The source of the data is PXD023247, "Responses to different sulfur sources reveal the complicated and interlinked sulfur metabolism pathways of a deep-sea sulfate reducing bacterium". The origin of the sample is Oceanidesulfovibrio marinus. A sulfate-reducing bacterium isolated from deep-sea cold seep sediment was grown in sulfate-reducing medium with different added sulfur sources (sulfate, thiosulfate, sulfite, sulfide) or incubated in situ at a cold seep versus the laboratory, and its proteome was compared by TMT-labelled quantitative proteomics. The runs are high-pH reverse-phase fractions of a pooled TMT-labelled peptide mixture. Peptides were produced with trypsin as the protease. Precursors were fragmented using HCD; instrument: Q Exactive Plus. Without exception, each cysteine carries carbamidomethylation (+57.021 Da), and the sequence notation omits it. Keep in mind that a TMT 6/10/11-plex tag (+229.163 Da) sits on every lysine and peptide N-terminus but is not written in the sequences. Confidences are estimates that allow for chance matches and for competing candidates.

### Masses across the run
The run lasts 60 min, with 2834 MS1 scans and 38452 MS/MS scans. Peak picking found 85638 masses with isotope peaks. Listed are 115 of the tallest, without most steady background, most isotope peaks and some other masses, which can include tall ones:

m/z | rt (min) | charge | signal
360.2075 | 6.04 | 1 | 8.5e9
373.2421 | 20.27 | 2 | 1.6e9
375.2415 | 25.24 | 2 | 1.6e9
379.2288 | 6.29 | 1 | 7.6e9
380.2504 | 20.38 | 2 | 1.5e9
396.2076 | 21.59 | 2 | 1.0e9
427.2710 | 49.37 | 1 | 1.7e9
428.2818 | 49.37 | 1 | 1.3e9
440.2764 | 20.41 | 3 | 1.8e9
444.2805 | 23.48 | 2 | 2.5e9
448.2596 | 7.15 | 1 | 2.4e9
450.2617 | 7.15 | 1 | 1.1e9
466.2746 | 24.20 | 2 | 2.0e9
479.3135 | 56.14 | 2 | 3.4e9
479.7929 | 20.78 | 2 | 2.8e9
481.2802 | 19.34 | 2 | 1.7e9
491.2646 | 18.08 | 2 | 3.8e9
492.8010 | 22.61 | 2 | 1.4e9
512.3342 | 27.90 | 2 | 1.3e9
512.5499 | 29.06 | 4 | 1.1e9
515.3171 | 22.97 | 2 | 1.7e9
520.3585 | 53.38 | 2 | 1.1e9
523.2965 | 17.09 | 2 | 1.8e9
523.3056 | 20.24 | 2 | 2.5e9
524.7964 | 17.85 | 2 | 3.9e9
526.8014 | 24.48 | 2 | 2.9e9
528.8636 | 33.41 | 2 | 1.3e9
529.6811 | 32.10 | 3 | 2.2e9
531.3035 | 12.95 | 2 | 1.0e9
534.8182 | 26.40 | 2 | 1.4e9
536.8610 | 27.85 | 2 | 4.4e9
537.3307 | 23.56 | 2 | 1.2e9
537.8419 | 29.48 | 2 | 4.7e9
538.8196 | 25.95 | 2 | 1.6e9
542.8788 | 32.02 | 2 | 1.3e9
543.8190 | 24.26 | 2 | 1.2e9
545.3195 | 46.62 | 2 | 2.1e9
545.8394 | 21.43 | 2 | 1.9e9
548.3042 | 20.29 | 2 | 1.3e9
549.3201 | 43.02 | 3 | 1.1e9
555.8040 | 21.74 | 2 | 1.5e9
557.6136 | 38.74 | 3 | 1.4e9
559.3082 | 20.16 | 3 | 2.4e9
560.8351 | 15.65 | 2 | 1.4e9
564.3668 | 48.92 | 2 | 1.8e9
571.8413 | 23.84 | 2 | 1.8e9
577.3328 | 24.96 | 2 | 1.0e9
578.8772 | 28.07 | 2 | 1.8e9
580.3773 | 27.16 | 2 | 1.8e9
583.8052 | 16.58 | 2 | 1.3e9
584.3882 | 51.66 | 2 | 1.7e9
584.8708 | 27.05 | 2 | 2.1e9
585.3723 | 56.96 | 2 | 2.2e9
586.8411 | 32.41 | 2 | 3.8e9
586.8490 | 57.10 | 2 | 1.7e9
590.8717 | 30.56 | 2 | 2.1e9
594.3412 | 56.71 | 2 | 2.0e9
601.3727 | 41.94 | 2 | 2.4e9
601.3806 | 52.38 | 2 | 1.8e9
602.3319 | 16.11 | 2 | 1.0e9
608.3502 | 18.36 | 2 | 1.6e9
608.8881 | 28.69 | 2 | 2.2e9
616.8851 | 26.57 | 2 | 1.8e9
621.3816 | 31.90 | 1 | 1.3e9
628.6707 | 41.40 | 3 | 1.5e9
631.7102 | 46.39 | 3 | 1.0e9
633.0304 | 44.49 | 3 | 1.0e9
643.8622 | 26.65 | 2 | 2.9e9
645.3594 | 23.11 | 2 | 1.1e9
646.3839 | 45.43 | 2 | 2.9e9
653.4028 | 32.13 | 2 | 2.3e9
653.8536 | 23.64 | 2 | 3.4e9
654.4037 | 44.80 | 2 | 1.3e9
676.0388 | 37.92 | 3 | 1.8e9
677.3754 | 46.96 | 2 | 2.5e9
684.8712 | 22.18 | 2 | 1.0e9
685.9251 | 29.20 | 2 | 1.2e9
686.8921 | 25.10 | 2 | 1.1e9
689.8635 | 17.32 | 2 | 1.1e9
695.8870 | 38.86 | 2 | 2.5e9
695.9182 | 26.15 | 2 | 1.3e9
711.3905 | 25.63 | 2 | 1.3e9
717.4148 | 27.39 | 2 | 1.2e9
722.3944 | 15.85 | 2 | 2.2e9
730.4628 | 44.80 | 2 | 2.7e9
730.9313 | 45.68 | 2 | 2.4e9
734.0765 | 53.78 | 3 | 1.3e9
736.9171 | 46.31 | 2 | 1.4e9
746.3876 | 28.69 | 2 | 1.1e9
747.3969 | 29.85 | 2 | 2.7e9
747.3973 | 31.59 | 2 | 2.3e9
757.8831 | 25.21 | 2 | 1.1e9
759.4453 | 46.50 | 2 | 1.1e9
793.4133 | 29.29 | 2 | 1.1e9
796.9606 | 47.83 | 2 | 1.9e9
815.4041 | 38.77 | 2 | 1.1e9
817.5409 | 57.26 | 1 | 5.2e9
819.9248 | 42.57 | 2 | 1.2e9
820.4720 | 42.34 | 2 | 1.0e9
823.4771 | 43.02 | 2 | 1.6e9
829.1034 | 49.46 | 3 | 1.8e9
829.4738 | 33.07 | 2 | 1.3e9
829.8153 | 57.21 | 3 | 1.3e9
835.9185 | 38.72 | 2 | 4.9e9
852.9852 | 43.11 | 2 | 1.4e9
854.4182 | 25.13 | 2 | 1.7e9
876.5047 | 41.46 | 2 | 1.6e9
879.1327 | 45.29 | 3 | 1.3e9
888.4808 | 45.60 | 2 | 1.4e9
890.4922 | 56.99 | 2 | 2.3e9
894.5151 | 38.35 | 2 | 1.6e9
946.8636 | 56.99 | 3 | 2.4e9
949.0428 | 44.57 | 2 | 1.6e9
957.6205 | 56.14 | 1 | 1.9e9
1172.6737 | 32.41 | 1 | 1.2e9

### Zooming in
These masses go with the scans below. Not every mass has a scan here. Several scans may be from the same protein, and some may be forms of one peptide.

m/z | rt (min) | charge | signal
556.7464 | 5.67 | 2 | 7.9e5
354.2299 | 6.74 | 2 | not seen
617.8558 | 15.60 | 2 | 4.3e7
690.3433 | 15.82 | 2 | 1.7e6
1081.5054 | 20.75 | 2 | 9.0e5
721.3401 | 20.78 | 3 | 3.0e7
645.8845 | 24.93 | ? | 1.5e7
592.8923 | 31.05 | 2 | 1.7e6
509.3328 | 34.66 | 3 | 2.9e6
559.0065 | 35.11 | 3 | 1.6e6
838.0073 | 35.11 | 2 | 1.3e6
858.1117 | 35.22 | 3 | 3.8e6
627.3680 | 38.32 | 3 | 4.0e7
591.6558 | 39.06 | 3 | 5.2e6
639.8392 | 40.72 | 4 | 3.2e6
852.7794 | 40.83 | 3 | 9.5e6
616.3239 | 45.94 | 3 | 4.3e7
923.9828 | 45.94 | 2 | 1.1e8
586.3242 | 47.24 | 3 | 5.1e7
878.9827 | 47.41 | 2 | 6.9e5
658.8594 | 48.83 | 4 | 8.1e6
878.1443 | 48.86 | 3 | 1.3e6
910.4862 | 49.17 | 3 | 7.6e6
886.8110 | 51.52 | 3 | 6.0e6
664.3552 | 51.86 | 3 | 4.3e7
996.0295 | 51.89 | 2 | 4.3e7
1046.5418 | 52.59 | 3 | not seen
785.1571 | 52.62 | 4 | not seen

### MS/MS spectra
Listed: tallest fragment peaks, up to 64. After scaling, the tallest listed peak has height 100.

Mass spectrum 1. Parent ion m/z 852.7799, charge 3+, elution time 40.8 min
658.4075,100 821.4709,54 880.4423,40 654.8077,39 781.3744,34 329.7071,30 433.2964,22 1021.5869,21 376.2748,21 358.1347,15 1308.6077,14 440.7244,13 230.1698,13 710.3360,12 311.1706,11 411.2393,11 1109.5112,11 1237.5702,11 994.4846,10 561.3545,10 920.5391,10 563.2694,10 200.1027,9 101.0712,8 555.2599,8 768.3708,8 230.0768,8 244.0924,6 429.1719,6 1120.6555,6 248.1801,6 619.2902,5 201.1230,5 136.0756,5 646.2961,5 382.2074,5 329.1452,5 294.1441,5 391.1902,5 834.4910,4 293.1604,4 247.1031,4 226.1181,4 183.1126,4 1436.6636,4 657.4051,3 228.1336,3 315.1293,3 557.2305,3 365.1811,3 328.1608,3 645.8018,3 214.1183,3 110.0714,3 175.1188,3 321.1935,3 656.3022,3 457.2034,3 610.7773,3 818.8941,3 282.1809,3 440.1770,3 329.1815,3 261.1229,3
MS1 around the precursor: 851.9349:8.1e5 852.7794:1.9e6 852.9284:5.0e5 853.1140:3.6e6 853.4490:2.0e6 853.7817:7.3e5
Candidate: SMDFAVNDQAQVTVYPQGK 99%
Protein: Choloylglycine hydrolase/NAAA C-terminal domain-containing protein (DQK91_19730, A0A6P1ZCF4)
Matched peaks: 101.07 = Q immonium | 136.08 = Y immonium | 183.11 = int. VT-H2O | 200.10 = int. QA | 201.12 = int. VT | 214.12 = int. VN | 226.12 = int. PQ | 228.13 = int. QV | 230.08 = int. ND | 230.17 = tag ion | 244.09 = int. DQ | 261.12 = int. YP | 311.17 = int. QVT-H2O | 315.13 = int. DQA | 321.19 = y4-NH3^2+ | 328.16 = int. QAQ | 329.15 = int. VND | 329.18 = int. QVT | 329.71 = y4^2+ | 358.13 = int. NDQ | 376.27 = y1 | 411.24 = y5^2+ | 429.17 = int. NDQA | 433.30 = y2 | 457.20 = int. VNDQ | 561.35 = y3 | 563.27 = b3 | 658.41 = y4 | 710.34 = b4 | 781.37 = b5 | 821.47 = y5 | 880.44 = b6 | 920.54 = y6 | 994.48 = b7 | 1021.59 = y7 | 1109.51 = b8 | 1120.66 = y8 | 1237.57 = b9 | 1308.61 = b10 | 1436.66 = b11

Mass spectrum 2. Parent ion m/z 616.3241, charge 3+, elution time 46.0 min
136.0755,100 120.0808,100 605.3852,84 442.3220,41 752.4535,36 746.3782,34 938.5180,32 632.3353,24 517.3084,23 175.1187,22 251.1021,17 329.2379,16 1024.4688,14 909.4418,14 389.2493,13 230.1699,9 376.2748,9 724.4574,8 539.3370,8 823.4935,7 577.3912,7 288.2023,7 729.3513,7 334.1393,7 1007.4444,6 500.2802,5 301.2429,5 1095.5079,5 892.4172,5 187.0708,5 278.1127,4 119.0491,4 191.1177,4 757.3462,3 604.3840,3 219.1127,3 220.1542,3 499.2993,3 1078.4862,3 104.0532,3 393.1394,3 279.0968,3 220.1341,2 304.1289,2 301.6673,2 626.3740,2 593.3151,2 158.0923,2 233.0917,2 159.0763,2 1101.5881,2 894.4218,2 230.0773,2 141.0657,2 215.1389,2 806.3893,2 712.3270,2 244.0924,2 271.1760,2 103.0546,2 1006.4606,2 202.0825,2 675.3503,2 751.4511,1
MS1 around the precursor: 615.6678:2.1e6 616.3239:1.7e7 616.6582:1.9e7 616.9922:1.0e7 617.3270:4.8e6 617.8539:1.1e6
Candidate: VLYFADYNDQTLR 99%
Protein: Choloylglycine hydrolase/NAAA C-terminal domain-containing protein (DQK91_19730, A0A6P1ZCF4)
Matched peaks: 120.08 = F immonium | 136.08 = Y immonium | 158.09 = y1-NH3 | 159.08 = int. AD-CO | 175.12 = y1 | 187.07 = int. AD | 191.12 = int. FA-CO | 202.08 = int. ND-CO | 215.14 = int. TL | 219.11 = int. FA | 230.08 = int. ND | 230.17 = tag ion | 244.09 = int. DQ | 251.10 = int. DY-CO | 271.18 = y2-NH3 | 278.11 = int. YN | 279.10 = int. DY | 288.20 = y2 | 301.24 = a1 | 329.24 = b1 | 334.14 = int. FAD | 389.25 = y3 | 393.14 = int. DYN | 442.32 = b2 | 499.30 = y4-H2O | 500.28 = y4-NH3 | 517.31 = y4 | 577.39 = a3 | 605.39 = b3 | 632.34 = y5 | 724.46 = a4 | 729.35 = y6-NH3 | 746.38 = y6 | 752.45 = b4 | 823.49 = b5 | 892.42 = y7-NH3 | 909.44 = y7 | 938.52 = b6 | 1006.46 = y8-H2O | 1007.44 = y8-NH3 | 1024.47 = y8 | 1078.49 = y9-NH3 | 1095.51 = y9 | 1101.59 = b7

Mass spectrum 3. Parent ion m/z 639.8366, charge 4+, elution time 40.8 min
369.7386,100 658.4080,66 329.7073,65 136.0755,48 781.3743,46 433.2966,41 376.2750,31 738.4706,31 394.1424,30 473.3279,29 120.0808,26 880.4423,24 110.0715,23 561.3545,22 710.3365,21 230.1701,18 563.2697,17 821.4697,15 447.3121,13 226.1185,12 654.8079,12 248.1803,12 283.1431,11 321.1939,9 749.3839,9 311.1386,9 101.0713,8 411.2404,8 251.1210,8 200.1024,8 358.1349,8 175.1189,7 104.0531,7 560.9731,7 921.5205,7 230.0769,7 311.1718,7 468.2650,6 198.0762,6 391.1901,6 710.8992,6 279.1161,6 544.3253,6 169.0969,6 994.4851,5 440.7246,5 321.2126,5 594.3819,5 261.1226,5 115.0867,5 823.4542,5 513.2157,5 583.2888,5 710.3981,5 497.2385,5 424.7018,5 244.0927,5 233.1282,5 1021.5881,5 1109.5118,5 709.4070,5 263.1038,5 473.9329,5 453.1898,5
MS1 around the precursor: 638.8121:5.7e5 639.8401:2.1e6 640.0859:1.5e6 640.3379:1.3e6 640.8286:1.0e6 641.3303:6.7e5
The same neutral mass as scan 1, at another charge and at about the same time. Shared peaks include that scan's y1, y2, y3, y4, y4^2+, y5, y5^2+ and y7.
Candidate: SMDFAVNDQAQVTVYPQGK 99%
Protein: Choloylglycine hydrolase/NAAA C-terminal domain-containing protein (DQK91_19730, A0A6P1ZCF4)
Matched peaks: 101.07 = Q immonium | 104.05 = M immonium | 120.08 = F immonium | 136.08 = Y immonium | 200.10 = int. QA | 226.12 = int. PQ | 230.08 = int. ND | 230.17 = tag ion | 233.13 = int. YP-CO | 244.09 = int. DQ | 261.12 = int. YP | 263.10 = int. DF | 321.19 = y4-NH3^2+ | 329.71 = y4^2+ | 358.13 = int. NDQ | 376.28 = y1 | 394.14 = int. MDF | 411.24 = y5^2+ | 433.30 = y2 | 544.33 = y3-NH3 | 561.35 = y3 | 563.27 = b3 | 658.41 = y4 | 710.34 = b4 | 781.37 = b5 | 821.47 = y5 | 880.44 = b6 | 994.49 = b7 | 1021.59 = y7 | 1109.51 = b8

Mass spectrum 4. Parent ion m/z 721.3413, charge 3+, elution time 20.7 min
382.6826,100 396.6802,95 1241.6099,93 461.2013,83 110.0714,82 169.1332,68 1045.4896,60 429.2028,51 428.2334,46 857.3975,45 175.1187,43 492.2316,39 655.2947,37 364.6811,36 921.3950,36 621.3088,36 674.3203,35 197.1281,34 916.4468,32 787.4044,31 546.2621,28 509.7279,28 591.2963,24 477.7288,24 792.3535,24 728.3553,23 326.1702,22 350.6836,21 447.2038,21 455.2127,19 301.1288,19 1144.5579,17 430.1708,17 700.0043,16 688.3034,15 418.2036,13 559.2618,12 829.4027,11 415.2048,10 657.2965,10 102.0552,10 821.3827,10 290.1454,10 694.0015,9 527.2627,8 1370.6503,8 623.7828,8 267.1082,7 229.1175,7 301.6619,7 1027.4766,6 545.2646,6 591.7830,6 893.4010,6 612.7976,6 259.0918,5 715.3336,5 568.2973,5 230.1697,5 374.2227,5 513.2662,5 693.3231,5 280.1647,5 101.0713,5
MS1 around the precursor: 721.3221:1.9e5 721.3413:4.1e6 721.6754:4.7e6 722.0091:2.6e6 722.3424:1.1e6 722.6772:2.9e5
Candidate: M[+15.9949]DYHEPVEELQQQDR 99%
Protein: Ferritin (DQK91_03035, A0A6P1ZJD0)
Matched peaks: 101.07 = Q immonium | 102.06 = E immonium | 110.07 = H immonium | 169.13 = int. PV-CO | 175.12 = y1 | 197.13 = int. PV | 229.12 = int. VE | 230.17 = tag ion | 259.09 = int. EE | 267.11 = int. HE | 290.15 = y2 | 301.13 = int. YH | 326.17 = int. EPV | 396.68 = b4^2+ | 418.20 = y3 | 428.23 = b2-CH4SO | 430.17 = int. YHE | 455.21 = int. EPVE | 461.20 = b5^2+ | 492.23 = b2 | 509.73 = b6^2+ | 546.26 = y4 | 559.26 = b7^2+ | 568.30 = int. PVEEL | 591.30 = b3-CH4SO | 612.80 = y10-NH3^2+ | 621.31 = y10^2+ | 623.78 = b8^2+ | 655.29 = b3 | 657.30 = y5-NH3 | 674.32 = y5 | 688.30 = b9^2+ | 700.00 = precursor-CH4SO^3+ | 715.33 = precursor-H2O^3+ | 728.36 = b4-CH4SO | 787.40 = y6 | 792.35 = b4 | 857.40 = b5-CH4SO | 893.40 = y14^2+ | 916.45 = y7 | 921.40 = b5 | 1027.48 = y8-H2O | 1045.49 = y8 | 1144.56 = y9 | 1241.61 = y10 | 1370.65 = y11

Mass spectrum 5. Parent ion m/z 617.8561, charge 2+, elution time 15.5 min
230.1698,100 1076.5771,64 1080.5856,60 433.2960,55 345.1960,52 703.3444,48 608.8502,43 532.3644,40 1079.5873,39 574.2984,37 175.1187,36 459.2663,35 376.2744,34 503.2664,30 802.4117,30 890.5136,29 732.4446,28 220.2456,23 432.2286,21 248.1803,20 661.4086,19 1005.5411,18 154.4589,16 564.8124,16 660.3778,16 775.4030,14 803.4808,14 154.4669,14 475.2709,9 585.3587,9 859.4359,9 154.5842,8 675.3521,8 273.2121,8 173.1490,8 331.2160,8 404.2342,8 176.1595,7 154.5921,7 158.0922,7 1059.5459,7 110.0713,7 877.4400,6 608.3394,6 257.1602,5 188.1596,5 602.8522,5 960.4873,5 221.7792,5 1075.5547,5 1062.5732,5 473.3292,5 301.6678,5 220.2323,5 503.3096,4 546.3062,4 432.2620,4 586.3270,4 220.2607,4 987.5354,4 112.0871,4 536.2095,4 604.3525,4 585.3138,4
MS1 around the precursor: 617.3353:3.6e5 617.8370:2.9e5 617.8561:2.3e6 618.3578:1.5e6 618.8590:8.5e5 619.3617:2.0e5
Candidate: DSAAEVGK 99%
Protein: Large ribosomal subunit protein uL18 (rplR, A0A6P1ZEI4)
Matched peaks: 230.17 = tag ion | 345.20 = b1 | 376.27 = y1 | 404.23 = a2 | 432.23 = b2 | 433.30 = y2 | 475.27 = a3 | 503.27 = b3 | 532.36 = y3 | 546.31 = a4 | 574.30 = b4 | 608.85 = precursor-H2O^2+ | 661.41 = y4 | 675.35 = a5 | 703.34 = b5 | 732.44 = y5 | 802.41 = b6 | 803.48 = y6 | 859.44 = b7 | 890.51 = y7
Probable second peptide in the scan: TTLDDGQVR (2+), giving 175.12 = y1 | 432.26 = b2 | 459.27 = y4 | 660.38 = b4 | 775.40 = b5 | 960.49 = b7 | 1059.55 = b8

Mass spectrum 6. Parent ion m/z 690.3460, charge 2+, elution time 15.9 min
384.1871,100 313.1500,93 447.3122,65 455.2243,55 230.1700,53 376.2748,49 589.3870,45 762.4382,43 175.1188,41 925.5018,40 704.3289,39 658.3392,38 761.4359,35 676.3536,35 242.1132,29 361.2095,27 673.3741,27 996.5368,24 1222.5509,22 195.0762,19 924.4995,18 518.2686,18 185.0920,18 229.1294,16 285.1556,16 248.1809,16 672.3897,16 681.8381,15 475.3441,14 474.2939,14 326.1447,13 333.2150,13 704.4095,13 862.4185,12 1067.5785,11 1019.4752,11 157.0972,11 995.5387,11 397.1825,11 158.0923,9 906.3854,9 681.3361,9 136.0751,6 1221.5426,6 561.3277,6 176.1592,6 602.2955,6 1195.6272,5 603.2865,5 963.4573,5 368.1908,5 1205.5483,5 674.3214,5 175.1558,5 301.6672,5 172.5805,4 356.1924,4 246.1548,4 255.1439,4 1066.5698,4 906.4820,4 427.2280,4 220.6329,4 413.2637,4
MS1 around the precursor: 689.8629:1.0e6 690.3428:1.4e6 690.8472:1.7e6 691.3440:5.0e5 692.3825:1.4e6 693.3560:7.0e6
Candidate: MISDGETGNAR 99%
Protein: Twitching motility protein PilT (E8L03_14780, A0ABX6NIS5)
Matched peaks: 158.09 = y1-NH3 | 175.12 = y1 | 229.13 = y2-NH3 | 230.17 = tag ion | 246.15 = y2 | 333.22 = a1 | 361.21 = b1 | 474.29 = b2 | 518.27 = y5 | 561.33 = b3 | 658.34 = b4-H2O | 676.35 = b4 | 681.34 = precursor-H2O^2+ | 681.84 = precursor-NH3^2+ | 704.33 = y7 | 862.42 = b6 | 906.39 = y9 | 963.46 = b7 | 1019.48 = y10 | 1205.55 = b10

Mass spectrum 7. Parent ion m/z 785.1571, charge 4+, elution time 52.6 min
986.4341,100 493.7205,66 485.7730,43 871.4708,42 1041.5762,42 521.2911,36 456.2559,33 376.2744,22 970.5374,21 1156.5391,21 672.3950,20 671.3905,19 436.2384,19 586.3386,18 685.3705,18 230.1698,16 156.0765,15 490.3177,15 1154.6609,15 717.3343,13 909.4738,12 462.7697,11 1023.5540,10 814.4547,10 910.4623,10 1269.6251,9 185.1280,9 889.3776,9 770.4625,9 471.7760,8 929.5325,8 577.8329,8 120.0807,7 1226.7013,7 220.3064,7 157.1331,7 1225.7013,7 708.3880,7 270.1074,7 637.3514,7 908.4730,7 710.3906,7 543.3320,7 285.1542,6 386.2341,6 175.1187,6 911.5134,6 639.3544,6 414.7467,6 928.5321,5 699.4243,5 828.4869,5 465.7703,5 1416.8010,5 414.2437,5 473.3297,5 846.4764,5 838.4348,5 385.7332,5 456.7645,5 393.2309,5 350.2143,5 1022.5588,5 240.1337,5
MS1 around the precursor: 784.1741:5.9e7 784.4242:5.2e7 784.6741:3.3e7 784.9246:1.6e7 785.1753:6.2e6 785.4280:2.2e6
Candidate: DLQLDGVAIAGTGNGSGLLGLPGDCTPPSR 99%
Protein: Choloylglycine hydrolase/NAAA C-terminal domain-containing protein (DQK91_19730, A0A6P1ZCF4)
Matched peaks: 157.13 = int. AI-CO | 175.12 = y1 | 185.13 = int. AI | 230.17 = tag ion | 270.11 = int. PGD | 456.26 = y4 | 493.72 = y9^2+ | 586.34 = b3 | 699.42 = b4 | 717.33 = y6 | 814.45 = b5 | 871.47 = b6 | 889.38 = y8 | 970.54 = b7 | 986.43 = y9 | 1041.58 = b8 | 1154.66 = b9 | 1156.54 = y11 | 1225.70 = b10 | 1226.70 = b10 M+1 | 1269.63 = y12
Probable second peptide in the scan: EIAQVGTISANNDATIGNIIAEAM[+15.9949]NK (4+), giving 376.27 = y1 | 490.32 = y2 | 543.33 = b3 | 637.35 = y3 | 671.39 = b4 | 708.39 = y4 | 770.46 = b5 | 908.47 = y6 | 928.53 = b7

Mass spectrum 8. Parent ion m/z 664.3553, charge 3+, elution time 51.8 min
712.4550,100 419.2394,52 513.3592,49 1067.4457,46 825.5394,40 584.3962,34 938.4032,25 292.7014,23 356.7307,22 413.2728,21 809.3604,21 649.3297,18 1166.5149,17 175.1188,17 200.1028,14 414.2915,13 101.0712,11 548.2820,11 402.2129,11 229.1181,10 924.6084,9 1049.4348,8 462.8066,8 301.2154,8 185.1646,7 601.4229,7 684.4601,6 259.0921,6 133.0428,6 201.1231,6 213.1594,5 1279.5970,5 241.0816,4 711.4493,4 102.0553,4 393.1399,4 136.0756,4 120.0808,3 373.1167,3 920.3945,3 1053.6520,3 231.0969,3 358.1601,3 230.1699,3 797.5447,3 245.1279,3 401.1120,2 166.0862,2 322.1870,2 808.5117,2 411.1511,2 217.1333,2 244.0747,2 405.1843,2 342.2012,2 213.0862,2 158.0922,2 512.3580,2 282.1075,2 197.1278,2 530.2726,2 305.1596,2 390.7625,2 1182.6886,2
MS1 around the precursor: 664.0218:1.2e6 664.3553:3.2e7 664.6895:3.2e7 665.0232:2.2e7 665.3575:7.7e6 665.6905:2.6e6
Candidate: ALVAQLVEECTEPFR 99%
Protein: Hydrogenase formation protein HypD (hypD, A0ABX6NJH6)
Matched peaks: 101.07 = Q immonium | 102.06 = E immonium | 120.08 = F immonium | 133.04 = C(cam) immonium | 158.09 = y1-NH3 | 175.12 = y1 | 185.16 = int. LV-CO | 200.10 = int. AQ | 201.12 = int. VE-CO | 213.09 = int. TE-H2O | 213.16 = int. LV | 217.13 = int. PF-CO | 229.12 = int. VE | 230.17 = tag ion | 231.10 = int. TE | 241.08 = int. EE-H2O | 245.13 = int. PF | 259.09 = int. EE | 305.16 = y2-NH3 | 322.19 = y2 | 342.20 = int. LVE | 358.16 = int. VEE | 402.21 = y3-NH3 | 405.18 = y6^2+ | 414.29 = b2 | 419.24 = y3 | 513.36 = b3 | 530.27 = y4-H2O | 548.28 = y4 | 584.40 = b4 | 649.33 = y5 | 684.46 = a5 | 712.46 = b5 | 797.54 = a6 | 808.51 = b6-NH3 | 809.36 = y6 | 825.54 = b6 | 920.39 = y7-H2O | 924.61 = b7 | 938.40 = y7 | 1049.43 = y8-H2O | 1053.65 = b8 | 1067.45 = y8 | 1166.51 = y9 | 1182.69 = b9 | 1279.60 = y10

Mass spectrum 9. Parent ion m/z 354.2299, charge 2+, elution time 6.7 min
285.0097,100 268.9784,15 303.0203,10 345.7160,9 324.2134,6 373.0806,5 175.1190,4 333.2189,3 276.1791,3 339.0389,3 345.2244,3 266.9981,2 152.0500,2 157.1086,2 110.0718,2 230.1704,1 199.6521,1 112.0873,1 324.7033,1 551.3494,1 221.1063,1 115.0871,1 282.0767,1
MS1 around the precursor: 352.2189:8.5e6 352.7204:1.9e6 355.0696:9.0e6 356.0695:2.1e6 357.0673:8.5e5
Candidate: no confident match

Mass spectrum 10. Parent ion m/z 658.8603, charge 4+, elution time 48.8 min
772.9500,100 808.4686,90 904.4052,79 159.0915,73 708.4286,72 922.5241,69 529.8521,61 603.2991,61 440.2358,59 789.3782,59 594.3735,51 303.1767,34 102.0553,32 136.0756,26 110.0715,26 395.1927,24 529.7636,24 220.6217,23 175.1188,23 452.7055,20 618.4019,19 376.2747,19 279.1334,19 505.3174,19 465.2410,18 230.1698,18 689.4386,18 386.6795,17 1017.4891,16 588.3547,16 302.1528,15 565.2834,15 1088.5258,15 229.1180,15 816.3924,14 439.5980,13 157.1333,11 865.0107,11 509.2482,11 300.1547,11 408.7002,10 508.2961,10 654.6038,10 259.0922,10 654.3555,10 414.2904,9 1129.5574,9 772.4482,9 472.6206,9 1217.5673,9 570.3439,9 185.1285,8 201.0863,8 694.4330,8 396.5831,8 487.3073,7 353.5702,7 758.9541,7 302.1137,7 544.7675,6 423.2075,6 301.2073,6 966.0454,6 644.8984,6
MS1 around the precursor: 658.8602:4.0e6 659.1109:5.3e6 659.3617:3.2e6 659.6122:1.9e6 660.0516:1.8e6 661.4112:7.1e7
Candidate: ALSSLKEEVEAIDWYHQR 99%
Protein: Ferritin (DQK91_03035, A0A6P1ZJD0)
Matched peaks: 102.06 = E immonium | 110.07 = H immonium | 136.08 = Y immonium | 157.13 = int. AI-CO | 159.09 = W immonium | 175.12 = y1 | 185.13 = int. AI | 201.09 = int. EA | 220.62 = y3^2+ | 229.12 = int. EV | 230.17 = tag ion | 259.09 = int. EE | 300.15 = int. VEA | 301.21 = b1 | 302.11 = int. DW | 302.15 = y4^2+ | 303.18 = y2 | 386.68 = y5-NH3^2+ | 395.19 = y5^2+ | 414.29 = b2 | 423.21 = y3-NH3 | 440.24 = y3 | 452.71 = y6^2+ | 487.31 = int. KE | 509.25 = y7^2+ | 529.85 = b6^2+ | 544.77 = y8^2+ | 570.34 = b4-H2O | 588.35 = b4 | 594.37 = b7^2+ | 603.30 = y4 | 654.36 = precursor-H2O^4+ | 654.60 = precursor-NH3^4+ | 708.43 = b9^2+ | 772.95 = b10^2+ | 789.38 = y5 | 808.47 = b11^2+ | 865.01 = b12^2+ | 904.41 = y6 | 922.52 = b13^2+ | 1017.49 = y7 | 1088.53 = y8 | 1217.57 = y9

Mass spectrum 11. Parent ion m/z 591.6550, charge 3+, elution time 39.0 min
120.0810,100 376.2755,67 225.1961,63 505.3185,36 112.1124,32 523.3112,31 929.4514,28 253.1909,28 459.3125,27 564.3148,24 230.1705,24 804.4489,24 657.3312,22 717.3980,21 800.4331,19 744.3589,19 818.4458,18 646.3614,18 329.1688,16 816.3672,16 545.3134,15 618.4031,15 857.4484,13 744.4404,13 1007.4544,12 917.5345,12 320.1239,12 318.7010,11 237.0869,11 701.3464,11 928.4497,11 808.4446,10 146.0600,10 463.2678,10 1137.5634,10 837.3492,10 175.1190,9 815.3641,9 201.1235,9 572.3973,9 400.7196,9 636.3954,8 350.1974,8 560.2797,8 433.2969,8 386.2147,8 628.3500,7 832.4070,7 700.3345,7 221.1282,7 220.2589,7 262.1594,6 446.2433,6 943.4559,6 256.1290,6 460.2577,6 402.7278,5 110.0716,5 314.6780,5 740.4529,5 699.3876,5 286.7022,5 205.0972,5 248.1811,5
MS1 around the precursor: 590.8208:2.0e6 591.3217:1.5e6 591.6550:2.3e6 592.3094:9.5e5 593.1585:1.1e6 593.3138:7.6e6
Candidate: DTVTATFGDLM[+15.9949]K 99%
Protein: Hydrogenase formation protein HypD (hypD, A0ABX6NJH6)
Matched peaks: 120.08 = F immonium | 230.17 = tag ion | 262.16 = y2^2+ | 286.70 = y3-CH4SO^2+ | 318.70 = y3^2+ | 320.12 = int. FGD | 376.28 = y1 | 446.24 = b2 | 459.31 = y2-CH4SO | 523.31 = y2 | 545.31 = b3 | 572.40 = y3-CH4SO | 628.35 = b4-H2O | 636.40 = y3 | 646.36 = b4 | 699.39 = b5-H2O | 717.40 = b5 | 744.44 = y5-CH4SO | 800.43 = b6-H2O | 808.44 = y5 | 818.45 = b6 | 1137.56 = b9

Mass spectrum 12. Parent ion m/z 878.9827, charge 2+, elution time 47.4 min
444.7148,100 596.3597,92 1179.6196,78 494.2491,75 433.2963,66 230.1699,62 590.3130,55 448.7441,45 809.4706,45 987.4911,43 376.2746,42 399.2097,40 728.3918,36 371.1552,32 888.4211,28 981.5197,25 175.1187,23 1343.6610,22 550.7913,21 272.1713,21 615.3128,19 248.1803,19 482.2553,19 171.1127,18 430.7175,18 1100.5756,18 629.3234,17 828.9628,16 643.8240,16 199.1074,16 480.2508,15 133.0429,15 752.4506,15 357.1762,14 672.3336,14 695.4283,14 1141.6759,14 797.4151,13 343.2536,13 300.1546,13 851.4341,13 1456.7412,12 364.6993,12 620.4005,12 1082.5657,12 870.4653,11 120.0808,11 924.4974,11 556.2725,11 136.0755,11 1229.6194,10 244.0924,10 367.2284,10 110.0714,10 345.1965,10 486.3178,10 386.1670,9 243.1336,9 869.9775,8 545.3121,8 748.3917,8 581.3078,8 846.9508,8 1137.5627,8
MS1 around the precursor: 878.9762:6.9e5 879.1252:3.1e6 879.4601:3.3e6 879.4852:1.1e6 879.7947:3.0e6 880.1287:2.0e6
Relative to scan 11, the neutral mass is about 15.99 Da lighter. Recurring here: scan 11's b3, b9 and y1. Shifted by that mass: scan 11's y3 to 620.40.
Candidate: DTVTATFGDLMK 90%
Protein: Hydrogenase formation protein HypD (hypD, A0ABX6NJH6)
Matched peaks: 120.08 = F immonium | 230.17 = tag ion | 345.20 = b1 | 376.27 = y1 | 545.31 = b3 | 620.40 = y3 | 869.98 = precursor-H2O^2+ | 870.47 = precursor-NH3^2+ | 1137.56 = b9
Probable second peptide in the scan: HDFVCVIEGGLPTGDGGVYGK (3+), giving 433.30 = y2 | 482.26 = b2 | 596.36 = y3 | 629.32 = b3 | 695.43 = y4 | 728.39 = b4 | 752.45 = y5 | 809.47 = y6 | 888.42 = b5 | 924.50 = y7 | 981.52 = y8 | 987.49 = b6 | 1082.57 = y9 | 1100.58 = b7 | 1179.62 = y10 | 1229.62 = b8 | 1343.66 = b10 | 1456.74 = b11

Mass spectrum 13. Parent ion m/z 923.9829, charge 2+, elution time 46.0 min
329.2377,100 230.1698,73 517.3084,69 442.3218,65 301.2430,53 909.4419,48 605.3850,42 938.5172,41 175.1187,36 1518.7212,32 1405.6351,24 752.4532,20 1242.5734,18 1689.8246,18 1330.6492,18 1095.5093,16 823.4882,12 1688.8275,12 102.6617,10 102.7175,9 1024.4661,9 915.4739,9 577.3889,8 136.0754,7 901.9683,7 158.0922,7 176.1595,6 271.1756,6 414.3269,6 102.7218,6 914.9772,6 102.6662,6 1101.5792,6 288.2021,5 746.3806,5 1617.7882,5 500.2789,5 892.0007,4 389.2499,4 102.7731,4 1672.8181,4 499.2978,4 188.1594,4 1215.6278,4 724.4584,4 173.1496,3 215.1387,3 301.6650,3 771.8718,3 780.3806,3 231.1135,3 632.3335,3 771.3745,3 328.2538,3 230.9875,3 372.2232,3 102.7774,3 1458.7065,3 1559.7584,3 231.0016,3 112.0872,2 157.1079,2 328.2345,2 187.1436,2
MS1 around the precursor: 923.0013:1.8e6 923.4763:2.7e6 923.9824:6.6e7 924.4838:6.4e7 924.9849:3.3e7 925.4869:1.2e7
The same neutral mass as scan 2, at another charge and at about the same time. Recurring here: that scan's y2, y3, y4, y5, y6, y7, y8 and y9.
Candidate: VLYFADYNDQTLR 99%
Protein: Choloylglycine hydrolase/NAAA C-terminal domain-containing protein (DQK91_19730, A0A6P1ZCF4)
Matched peaks: 112.09 = R-NH3 immonium | 136.08 = Y immonium | 157.11 = y1-H2O | 158.09 = y1-NH3 | 175.12 = y1 | 187.14 = int. TL-CO | 215.14 = int. TL | 230.17 = tag ion | 271.18 = y2-NH3 | 288.20 = y2 | 301.24 = a1 | 329.24 = b1 | 372.22 = y3-NH3 | 389.25 = y3 | 414.33 = a2 | 442.32 = b2 | 499.30 = y4-H2O | 500.28 = y4-NH3 | 517.31 = y4 | 577.39 = a3 | 605.39 = b3 | 632.33 = y5 | 724.46 = a4 | 746.38 = y6 | 752.45 = b4 | 823.49 = b5 | 909.44 = y7 | 914.98 = precursor-H2O^2+ | 915.47 = precursor-NH3^2+ | 938.52 = b6 | 1024.47 = y8 | 1095.51 = y9 | 1101.58 = b7 | 1215.63 = b8 | 1242.57 = y10 | 1330.65 = b9 | 1405.64 = y11 | 1458.71 = b10 | 1518.72 = y12 | 1559.76 = b11

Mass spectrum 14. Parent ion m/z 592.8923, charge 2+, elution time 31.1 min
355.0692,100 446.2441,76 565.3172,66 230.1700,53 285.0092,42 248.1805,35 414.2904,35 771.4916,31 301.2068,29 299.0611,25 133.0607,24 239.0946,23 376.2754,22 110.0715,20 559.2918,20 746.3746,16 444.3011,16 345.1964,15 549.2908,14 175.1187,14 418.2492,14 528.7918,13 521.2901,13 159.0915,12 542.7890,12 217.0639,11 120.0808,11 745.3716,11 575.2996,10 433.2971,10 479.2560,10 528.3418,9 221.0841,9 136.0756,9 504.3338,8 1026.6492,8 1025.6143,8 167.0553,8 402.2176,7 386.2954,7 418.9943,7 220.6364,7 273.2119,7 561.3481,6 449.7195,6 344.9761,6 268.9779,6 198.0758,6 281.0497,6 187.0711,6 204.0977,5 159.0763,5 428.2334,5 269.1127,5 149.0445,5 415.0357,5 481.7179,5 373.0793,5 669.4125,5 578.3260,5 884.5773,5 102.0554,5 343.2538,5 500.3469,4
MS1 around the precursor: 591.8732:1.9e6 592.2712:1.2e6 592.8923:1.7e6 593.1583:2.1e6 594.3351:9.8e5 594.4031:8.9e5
Candidate: AVAPLAGK 50%
Protein: Uncharacterized protein (DQK91_21370, A0A6P1ZBY9), if the peptide is right
Matched peaks: 230.17 = tag ion | 273.21 = a1 | 301.21 = b1 | 376.28 = y1 | 433.30 = y2 | 504.33 = y3 | 884.58 = y7

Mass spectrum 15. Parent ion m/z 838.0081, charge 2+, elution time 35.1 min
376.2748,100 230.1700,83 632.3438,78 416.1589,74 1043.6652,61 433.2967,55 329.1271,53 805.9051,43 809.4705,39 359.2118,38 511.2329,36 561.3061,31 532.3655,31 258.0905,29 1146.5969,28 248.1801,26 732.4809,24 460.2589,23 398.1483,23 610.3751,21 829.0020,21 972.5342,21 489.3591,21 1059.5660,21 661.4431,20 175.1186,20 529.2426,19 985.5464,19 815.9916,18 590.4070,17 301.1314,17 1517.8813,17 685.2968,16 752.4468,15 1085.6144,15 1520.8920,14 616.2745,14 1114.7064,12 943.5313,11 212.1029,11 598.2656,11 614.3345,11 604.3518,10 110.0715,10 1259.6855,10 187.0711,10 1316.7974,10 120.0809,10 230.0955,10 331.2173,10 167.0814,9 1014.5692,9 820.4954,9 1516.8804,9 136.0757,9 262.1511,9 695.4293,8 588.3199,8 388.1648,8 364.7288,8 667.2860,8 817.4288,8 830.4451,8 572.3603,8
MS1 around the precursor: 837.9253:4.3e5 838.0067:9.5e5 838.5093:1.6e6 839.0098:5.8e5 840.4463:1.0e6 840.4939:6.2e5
Candidate: ETTAPTIAATIK 99%
Protein: Hydrogenase formation protein HypD (hypD, A0ABX6NJH6)
Matched peaks: 230.17 = tag ion | 331.22 = a1 | 359.21 = b1 | 376.27 = y1 | 460.26 = b2 | 489.36 = y2 | 561.31 = b3 | 590.41 = y3 | 604.35 = a4 | 614.33 = b4-H2O | 632.34 = b4 | 661.44 = y4 | 732.48 = y5 | 829.00 = precursor-H2O^2+ | 830.45 = b6 | 943.53 = b7 | 1014.57 = b8 | 1043.67 = y8 | 1114.71 = y9 | 1316.80 = y11

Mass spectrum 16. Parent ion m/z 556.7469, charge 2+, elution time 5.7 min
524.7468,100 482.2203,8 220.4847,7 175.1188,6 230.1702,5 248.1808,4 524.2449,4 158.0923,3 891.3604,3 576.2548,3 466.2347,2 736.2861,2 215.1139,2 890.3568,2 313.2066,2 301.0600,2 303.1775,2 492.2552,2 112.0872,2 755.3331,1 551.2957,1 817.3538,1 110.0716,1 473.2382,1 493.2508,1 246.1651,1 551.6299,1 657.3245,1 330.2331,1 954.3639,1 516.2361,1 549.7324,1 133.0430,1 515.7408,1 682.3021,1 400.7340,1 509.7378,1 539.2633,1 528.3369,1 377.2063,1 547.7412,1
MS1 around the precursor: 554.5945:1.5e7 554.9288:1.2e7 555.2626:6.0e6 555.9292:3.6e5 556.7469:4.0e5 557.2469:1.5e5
Candidate: M[+15.9949]CPSCGR 65%
Protein: Twitching motility protein PilT (E8L03_14780, A0ABX6NIS5), if the peptide is right
Matched peaks: 112.09 = R-NH3 immonium | 133.04 = C(cam) immonium | 158.09 = y1-NH3 | 175.12 = y1 | 215.11 = y2-NH3 | 230.17 = tag ion | 377.21 = b1 | 473.24 = b2-CH4SO | 524.75 = precursor-CH4SO^2+ | 547.74 = precursor-H2O^2+ | 576.25 = y5 | 657.32 = b4-CH4SO | 736.29 = y6 | 817.35 = b5-CH4SO

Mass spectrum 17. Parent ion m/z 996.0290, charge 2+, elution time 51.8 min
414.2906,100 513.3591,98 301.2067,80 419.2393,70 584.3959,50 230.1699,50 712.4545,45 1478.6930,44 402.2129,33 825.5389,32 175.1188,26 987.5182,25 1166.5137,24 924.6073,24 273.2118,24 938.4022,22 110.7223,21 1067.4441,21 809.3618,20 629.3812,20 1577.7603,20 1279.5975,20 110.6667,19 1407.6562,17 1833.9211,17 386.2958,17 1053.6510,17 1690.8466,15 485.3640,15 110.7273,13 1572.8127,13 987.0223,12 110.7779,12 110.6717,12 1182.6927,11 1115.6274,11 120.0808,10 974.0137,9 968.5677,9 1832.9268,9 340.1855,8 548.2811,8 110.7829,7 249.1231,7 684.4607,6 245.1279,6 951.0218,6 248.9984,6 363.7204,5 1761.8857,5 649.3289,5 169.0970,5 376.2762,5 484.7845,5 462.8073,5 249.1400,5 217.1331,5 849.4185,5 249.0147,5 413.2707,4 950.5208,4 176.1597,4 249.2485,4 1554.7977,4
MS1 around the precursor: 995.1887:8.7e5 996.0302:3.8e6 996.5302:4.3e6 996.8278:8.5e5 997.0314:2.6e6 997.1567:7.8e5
The same neutral mass as scan 8, in a different charge state and at about the same time. Shared peaks include scan 8's y3, y4, y5, y6, y7, y8, y9 and y10.
Candidate: ALVAQLVEECTEPFR 99%
Protein: Hydrogenase formation protein HypD (hypD, A0ABX6NJH6)
Matched peaks: 120.08 = F immonium | 175.12 = y1 | 217.13 = int. PF-CO | 230.17 = tag ion | 245.13 = int. PF | 273.21 = a1 | 301.21 = b1 | 386.30 = a2 | 402.21 = y3-NH3 | 414.29 = b2 | 419.24 = y3 | 485.36 = a3 | 513.36 = b3 | 548.28 = y4 | 584.40 = b4 | 649.33 = y5 | 684.46 = a5 | 712.45 = b5 | 809.36 = y6 | 825.54 = b6 | 924.61 = b7 | 938.40 = y7 | 987.02 = precursor-H2O^2+ | 987.52 = precursor-NH3^2+ | 1053.65 = b8 | 1067.44 = y8 | 1166.51 = y9 | 1182.69 = b9 | 1279.60 = y10 | 1407.66 = y11 | 1478.69 = y12 | 1554.80 = b12-H2O | 1572.81 = b12 | 1577.76 = y13 | 1690.85 = y14

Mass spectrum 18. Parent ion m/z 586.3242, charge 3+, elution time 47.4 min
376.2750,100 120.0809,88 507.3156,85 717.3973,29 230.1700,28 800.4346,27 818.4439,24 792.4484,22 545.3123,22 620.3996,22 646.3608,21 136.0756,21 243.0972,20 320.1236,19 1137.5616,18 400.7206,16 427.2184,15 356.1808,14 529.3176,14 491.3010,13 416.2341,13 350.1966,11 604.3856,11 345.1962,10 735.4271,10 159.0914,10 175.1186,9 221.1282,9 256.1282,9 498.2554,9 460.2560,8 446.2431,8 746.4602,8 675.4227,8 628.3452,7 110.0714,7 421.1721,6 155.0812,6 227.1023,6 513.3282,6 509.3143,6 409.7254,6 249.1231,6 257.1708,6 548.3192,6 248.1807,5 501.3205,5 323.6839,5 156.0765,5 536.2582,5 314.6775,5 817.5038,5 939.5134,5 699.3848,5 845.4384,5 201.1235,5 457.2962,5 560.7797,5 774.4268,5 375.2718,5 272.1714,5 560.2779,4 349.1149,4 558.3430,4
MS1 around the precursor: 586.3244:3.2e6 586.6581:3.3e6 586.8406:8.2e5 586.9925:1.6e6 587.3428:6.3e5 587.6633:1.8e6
The same neutral mass as scan 12, in a different charge state and at about the same time. Shared peaks include scan 12's b1, b3, b9, y1 and y3.
Candidate: DTVTATFGDLMK 99%
Protein: Hydrogenase formation protein HypD (hypD, A0ABX6NJH6)
Matched peaks: 120.08 = F immonium | 201.12 = int. TV | 221.13 = int. TF-CO | 230.17 = tag ion | 249.12 = int. TF | 320.12 = int. FGD | 345.20 = b1 | 376.28 = y1 | 421.17 = int. TFGD | 446.24 = b2 | 507.32 = y2 | 545.31 = b3 | 620.40 = y3 | 628.35 = b4-H2O | 646.36 = b4 | 699.38 = b5-H2O | 717.40 = b5 | 735.43 = y4 | 792.45 = y5 | 800.43 = b6-H2O | 818.44 = b6 | 939.51 = y6 | 1137.56 = b9

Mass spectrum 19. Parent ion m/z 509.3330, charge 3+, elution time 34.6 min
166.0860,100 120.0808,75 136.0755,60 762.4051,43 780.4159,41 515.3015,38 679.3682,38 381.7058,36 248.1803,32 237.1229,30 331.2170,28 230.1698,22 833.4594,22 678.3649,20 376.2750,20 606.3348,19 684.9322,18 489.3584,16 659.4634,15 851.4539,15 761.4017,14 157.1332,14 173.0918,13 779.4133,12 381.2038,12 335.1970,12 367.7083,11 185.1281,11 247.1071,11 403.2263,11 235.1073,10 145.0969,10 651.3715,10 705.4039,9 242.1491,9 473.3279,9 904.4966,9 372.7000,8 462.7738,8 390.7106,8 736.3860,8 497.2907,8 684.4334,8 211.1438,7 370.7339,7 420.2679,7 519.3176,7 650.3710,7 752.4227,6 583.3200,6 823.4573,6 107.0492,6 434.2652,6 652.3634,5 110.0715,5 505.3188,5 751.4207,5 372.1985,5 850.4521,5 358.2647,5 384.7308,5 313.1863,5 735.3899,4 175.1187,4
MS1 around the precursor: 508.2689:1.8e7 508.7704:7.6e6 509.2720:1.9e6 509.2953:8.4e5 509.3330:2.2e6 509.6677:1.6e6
Candidate: RPGEVVGLLK 90%
Protein: Chloride channel protein (E8L03_02185, A0ABX6NKL1)
Matched peaks: 230.17 = tag ion | 335.20 = b4^2+ | 358.26 = y1-H2O | 376.28 = y1 | 384.73 = b5^2+ | 434.27 = b6^2+ | 462.77 = b7^2+ | 489.36 = y2 | 519.32 = b8^2+ | 651.37 = b4-H2O | 652.36 = b4-NH3 | 659.46 = y4 | 751.42 = b5-NH3

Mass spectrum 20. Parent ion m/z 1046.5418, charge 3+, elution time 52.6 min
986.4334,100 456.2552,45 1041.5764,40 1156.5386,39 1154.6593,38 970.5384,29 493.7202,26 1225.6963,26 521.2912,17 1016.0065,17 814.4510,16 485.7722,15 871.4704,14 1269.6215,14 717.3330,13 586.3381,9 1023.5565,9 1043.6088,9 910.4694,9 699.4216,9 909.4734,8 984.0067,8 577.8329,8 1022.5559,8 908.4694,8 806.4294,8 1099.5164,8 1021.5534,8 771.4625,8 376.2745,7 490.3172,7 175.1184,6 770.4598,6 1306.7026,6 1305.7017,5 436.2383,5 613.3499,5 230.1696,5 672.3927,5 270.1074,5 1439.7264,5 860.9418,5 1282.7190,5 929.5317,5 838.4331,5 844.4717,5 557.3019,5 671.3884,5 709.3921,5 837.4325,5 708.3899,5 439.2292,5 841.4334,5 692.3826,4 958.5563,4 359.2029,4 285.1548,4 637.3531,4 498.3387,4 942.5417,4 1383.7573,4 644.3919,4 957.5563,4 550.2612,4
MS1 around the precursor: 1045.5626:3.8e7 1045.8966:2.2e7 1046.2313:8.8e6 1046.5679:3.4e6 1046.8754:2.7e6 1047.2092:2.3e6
The same neutral mass as scan 7, at another charge and at about the same time. The peaks in common include that scan's b10, y1, y4, y6, y9, y9^2+, y11 and y12.
Candidate: DLQLDGVAIAGTGNGSGLLGLPGDCTPPSR 99%
Protein: Choloylglycine hydrolase/NAAA C-terminal domain-containing protein (DQK91_19730, A0A6P1ZCF4)
Matched peaks: 175.12 = y1 | 230.17 = tag ion | 270.11 = int. PGD | 359.20 = y3 | 439.23 = y4-NH3 | 456.26 = y4 | 493.72 = y9^2+ | 550.26 = y10^2+ | 557.30 = y5 | 586.34 = b3 | 699.42 = b4 | 717.33 = y6 | 814.45 = b5 | 871.47 = b6 | 942.54 = a7 | 970.54 = b7 | 986.43 = y9 | 1023.56 = b8-H2O | 1041.58 = b8 | 1099.52 = y10 | 1154.66 = b9 | 1156.54 = y11 | 1225.70 = b10 | 1269.62 = y12 | 1282.72 = b11 | 1383.76 = b12 | 1439.73 = y14

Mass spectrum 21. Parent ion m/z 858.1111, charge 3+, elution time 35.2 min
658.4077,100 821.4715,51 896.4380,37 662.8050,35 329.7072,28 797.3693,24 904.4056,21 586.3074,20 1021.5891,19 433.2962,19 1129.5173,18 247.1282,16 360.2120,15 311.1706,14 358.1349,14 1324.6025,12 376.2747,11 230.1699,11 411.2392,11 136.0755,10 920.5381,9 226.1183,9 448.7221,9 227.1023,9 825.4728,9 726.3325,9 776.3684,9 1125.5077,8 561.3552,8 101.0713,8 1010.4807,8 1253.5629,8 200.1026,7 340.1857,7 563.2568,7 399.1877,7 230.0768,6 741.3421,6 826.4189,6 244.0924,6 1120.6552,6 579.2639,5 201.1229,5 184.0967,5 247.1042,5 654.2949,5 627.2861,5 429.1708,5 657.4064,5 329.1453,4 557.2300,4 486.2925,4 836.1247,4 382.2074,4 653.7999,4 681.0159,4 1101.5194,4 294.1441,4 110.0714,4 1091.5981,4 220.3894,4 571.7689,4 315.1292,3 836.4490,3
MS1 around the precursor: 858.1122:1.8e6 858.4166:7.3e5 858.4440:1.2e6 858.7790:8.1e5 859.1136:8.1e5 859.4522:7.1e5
Against scan 1, the neutral mass is about 15.99 Da heavier. Shared peaks include that scan's y3, y4, y4^2+, y5, y5^2+, y6, y7 and y8. Moved by the same mass: scan 1's b3 to 579.26, b4 to 726.33, b5 to 797.37, b6 to 896.44, b7 to 1010.48.
Candidate: SM[+15.9949]DFAVNDQAQVTVYPQGK 99%
Protein: Choloylglycine hydrolase/NAAA C-terminal domain-containing protein (DQK91_19730, A0A6P1ZCF4)
Matched peaks: 101.07 = Q immonium | 136.08 = Y immonium | 200.10 = int. QA | 201.12 = int. VT | 226.12 = int. PQ | 230.08 = int. ND | 230.17 = tag ion | 244.09 = int. DQ | 315.13 = int. DQA | 329.15 = int. VND | 329.71 = y4^2+ | 358.13 = int. NDQ | 376.27 = y1 | 411.24 = y5^2+ | 429.17 = int. NDQA | 433.30 = y2 | 561.36 = y3 | 579.26 = b3 | 658.41 = y4 | 726.33 = b4 | 797.37 = b5 | 821.47 = y5 | 896.44 = b6 | 920.54 = y6 | 1010.48 = b7 | 1021.59 = y7 | 1120.66 = y8 | 1125.51 = b8 | 1253.56 = b9 | 1324.60 = b10

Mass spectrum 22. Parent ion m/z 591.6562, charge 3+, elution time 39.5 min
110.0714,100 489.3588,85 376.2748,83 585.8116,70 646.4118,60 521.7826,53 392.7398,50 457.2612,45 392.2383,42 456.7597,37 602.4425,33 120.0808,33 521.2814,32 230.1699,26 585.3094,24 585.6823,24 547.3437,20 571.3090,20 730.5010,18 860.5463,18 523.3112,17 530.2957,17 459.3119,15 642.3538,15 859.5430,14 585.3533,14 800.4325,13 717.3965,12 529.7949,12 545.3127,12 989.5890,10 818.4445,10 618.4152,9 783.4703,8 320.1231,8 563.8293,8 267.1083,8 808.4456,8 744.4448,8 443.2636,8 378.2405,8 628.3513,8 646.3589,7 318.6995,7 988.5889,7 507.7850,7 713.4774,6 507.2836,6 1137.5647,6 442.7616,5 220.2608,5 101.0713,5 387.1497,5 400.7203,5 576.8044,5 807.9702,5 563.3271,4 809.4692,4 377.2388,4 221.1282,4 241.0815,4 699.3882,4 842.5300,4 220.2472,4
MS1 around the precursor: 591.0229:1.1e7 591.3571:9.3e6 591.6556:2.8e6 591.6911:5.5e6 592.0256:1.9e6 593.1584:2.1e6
The same precursor as scan 11. Recurring here: scan 11's b4, b5, b6, b9, y1, y2, y3^2+ and y5.
Candidate: DTVTATFGDLM[+15.9949]K 99%
Protein: Hydrogenase formation protein HypD (hypD, A0ABX6NJH6)
Matched peaks: 120.08 = F immonium | 230.17 = tag ion | 318.70 = y3^2+ | 376.27 = y1 | 459.31 = y2-CH4SO | 523.31 = y2 | 545.31 = b3 | 628.35 = b4-H2O | 646.36 = b4 | 699.39 = b5-H2O | 717.40 = b5 | 744.44 = y5-CH4SO | 800.43 = b6-H2O | 808.45 = y5 | 818.44 = b6 | 1137.56 = b9

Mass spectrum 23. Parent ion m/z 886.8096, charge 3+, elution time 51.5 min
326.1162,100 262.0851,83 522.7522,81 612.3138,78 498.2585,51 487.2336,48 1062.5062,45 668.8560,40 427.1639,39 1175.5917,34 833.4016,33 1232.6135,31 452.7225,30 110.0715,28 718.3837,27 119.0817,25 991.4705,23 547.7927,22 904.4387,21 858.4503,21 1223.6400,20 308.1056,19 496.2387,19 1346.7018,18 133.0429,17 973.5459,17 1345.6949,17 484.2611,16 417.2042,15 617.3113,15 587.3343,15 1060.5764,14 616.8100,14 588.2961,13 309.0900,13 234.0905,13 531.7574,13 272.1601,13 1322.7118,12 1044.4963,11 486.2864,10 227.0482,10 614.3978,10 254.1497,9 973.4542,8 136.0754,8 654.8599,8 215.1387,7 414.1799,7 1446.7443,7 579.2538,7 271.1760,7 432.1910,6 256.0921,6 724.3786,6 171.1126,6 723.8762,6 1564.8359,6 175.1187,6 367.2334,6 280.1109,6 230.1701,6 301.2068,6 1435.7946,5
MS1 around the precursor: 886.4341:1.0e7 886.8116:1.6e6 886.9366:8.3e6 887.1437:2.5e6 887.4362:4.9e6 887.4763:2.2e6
Candidate: TAQAEGAHVEIVYSPFDALALAR 90%
Protein: Hydrogenase formation protein HypD (hypD, A0ABX6NJH6)
Matched peaks: 110.07 = H immonium | 136.08 = Y immonium | 175.12 = y1 | 230.17 = tag ion | 498.26 = b8^2+ | 547.79 = b9^2+ | 612.31 = b10^2+ | 614.40 = y6 | 668.86 = b11^2+ | 718.38 = b12^2+ | 858.45 = b7 | 973.55 = y9 | 1060.58 = y10 | 1322.71 = y12 | 1564.84 = y14

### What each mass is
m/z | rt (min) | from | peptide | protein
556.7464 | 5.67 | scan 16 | M[+15.9949]CPSCGR (uncertain) | Twitching motility protein PilT (A0ABX6NIS5), if the peptide is right
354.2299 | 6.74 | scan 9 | unknown | -
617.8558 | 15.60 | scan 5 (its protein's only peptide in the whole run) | DSAAEVGK | rplR (rests on one peptide)
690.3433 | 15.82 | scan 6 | MISDGETGNAR | Twitching motility protein PilT (A0ABX6NIS5)
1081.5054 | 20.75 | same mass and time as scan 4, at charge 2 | M[+15.9949]DYHEPVEELQQQDR | Ferritin (A0A6P1ZJD0)
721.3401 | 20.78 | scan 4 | M[+15.9949]DYHEPVEELQQQDR | Ferritin (A0A6P1ZJD0)
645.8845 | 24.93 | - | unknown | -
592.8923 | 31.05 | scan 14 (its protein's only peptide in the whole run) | AVAPLAGK (only a guess) | Uncharacterized protein (A0A6P1ZBY9), if the peptide is right (rests on one peptide)
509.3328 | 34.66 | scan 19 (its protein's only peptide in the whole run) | RPGEVVGLLK | Chloride channel protein (A0ABX6NKL1) (rests on one peptide)
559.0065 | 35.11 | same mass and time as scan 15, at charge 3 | ETTAPTIAATIK | hypD
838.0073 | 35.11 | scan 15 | ETTAPTIAATIK | hypD
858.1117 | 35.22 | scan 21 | SM[+15.9949]DFAVNDQAQVTVYPQGK | Choloylglycine hydrolase/NAAA C-terminal domain-containing protein (A0A6P1ZCF4)
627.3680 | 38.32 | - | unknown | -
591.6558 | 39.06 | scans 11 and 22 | DTVTATFGDLM[+15.9949]K | hypD
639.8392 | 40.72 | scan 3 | SMDFAVNDQAQVTVYPQGK | Choloylglycine hydrolase/NAAA C-terminal domain-containing protein (A0A6P1ZCF4)
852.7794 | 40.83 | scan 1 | SMDFAVNDQAQVTVYPQGK | Choloylglycine hydrolase/NAAA C-terminal domain-containing protein (A0A6P1ZCF4)
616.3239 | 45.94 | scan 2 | VLYFADYNDQTLR | Choloylglycine hydrolase/NAAA C-terminal domain-containing protein (A0A6P1ZCF4)
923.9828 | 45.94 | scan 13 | VLYFADYNDQTLR | Choloylglycine hydrolase/NAAA C-terminal domain-containing protein (A0A6P1ZCF4)
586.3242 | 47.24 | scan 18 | DTVTATFGDLMK | hypD
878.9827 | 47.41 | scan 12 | DTVTATFGDLMK | hypD
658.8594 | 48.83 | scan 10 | ALSSLKEEVEAIDWYHQR | Ferritin (A0A6P1ZJD0)
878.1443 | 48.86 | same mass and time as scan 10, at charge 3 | ALSSLKEEVEAIDWYHQR | Ferritin (A0A6P1ZJD0)
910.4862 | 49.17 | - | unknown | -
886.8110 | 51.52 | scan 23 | TAQAEGAHVEIVYSPFDALALAR | hypD
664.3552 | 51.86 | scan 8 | ALVAQLVEECTEPFR | hypD
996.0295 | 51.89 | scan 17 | ALVAQLVEECTEPFR | hypD
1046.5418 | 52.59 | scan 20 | DLQLDGVAIAGTGNGSGLLGLPGDCTPPSR | Choloylglycine hydrolase/NAAA C-terminal domain-containing protein (A0A6P1ZCF4)
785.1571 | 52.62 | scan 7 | DLQLDGVAIAGTGNGSGLLGLPGDCTPPSR | Choloylglycine hydrolase/NAAA C-terminal domain-containing protein (A0A6P1ZCF4)

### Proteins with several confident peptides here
- Scans 1, 2, 3, 7, 13, 20 and 21: 3 peptides of Choloylglycine hydrolase/NAAA C-terminal domain-containing protein (DQK91_19730, A0A6P1ZCF4). These scans cover residues 60-78, 242-271 and 334-346 of its 379 residues.
- Scans 4 and 10: 2 peptides of Ferritin (DQK91_03035, A0A6P1ZJD0). These scans cover residues 2-16 and 21-38 of its 127 residues.
- Scans 8, 11, 12, 15, 17, 18, 22 and 23: 4 peptides of Hydrogenase formation protein HypD (hypD, A0ABX6NJH6). These scans cover residues 15-29, 83-94, 105-127 and 142-153 of its 363 residues.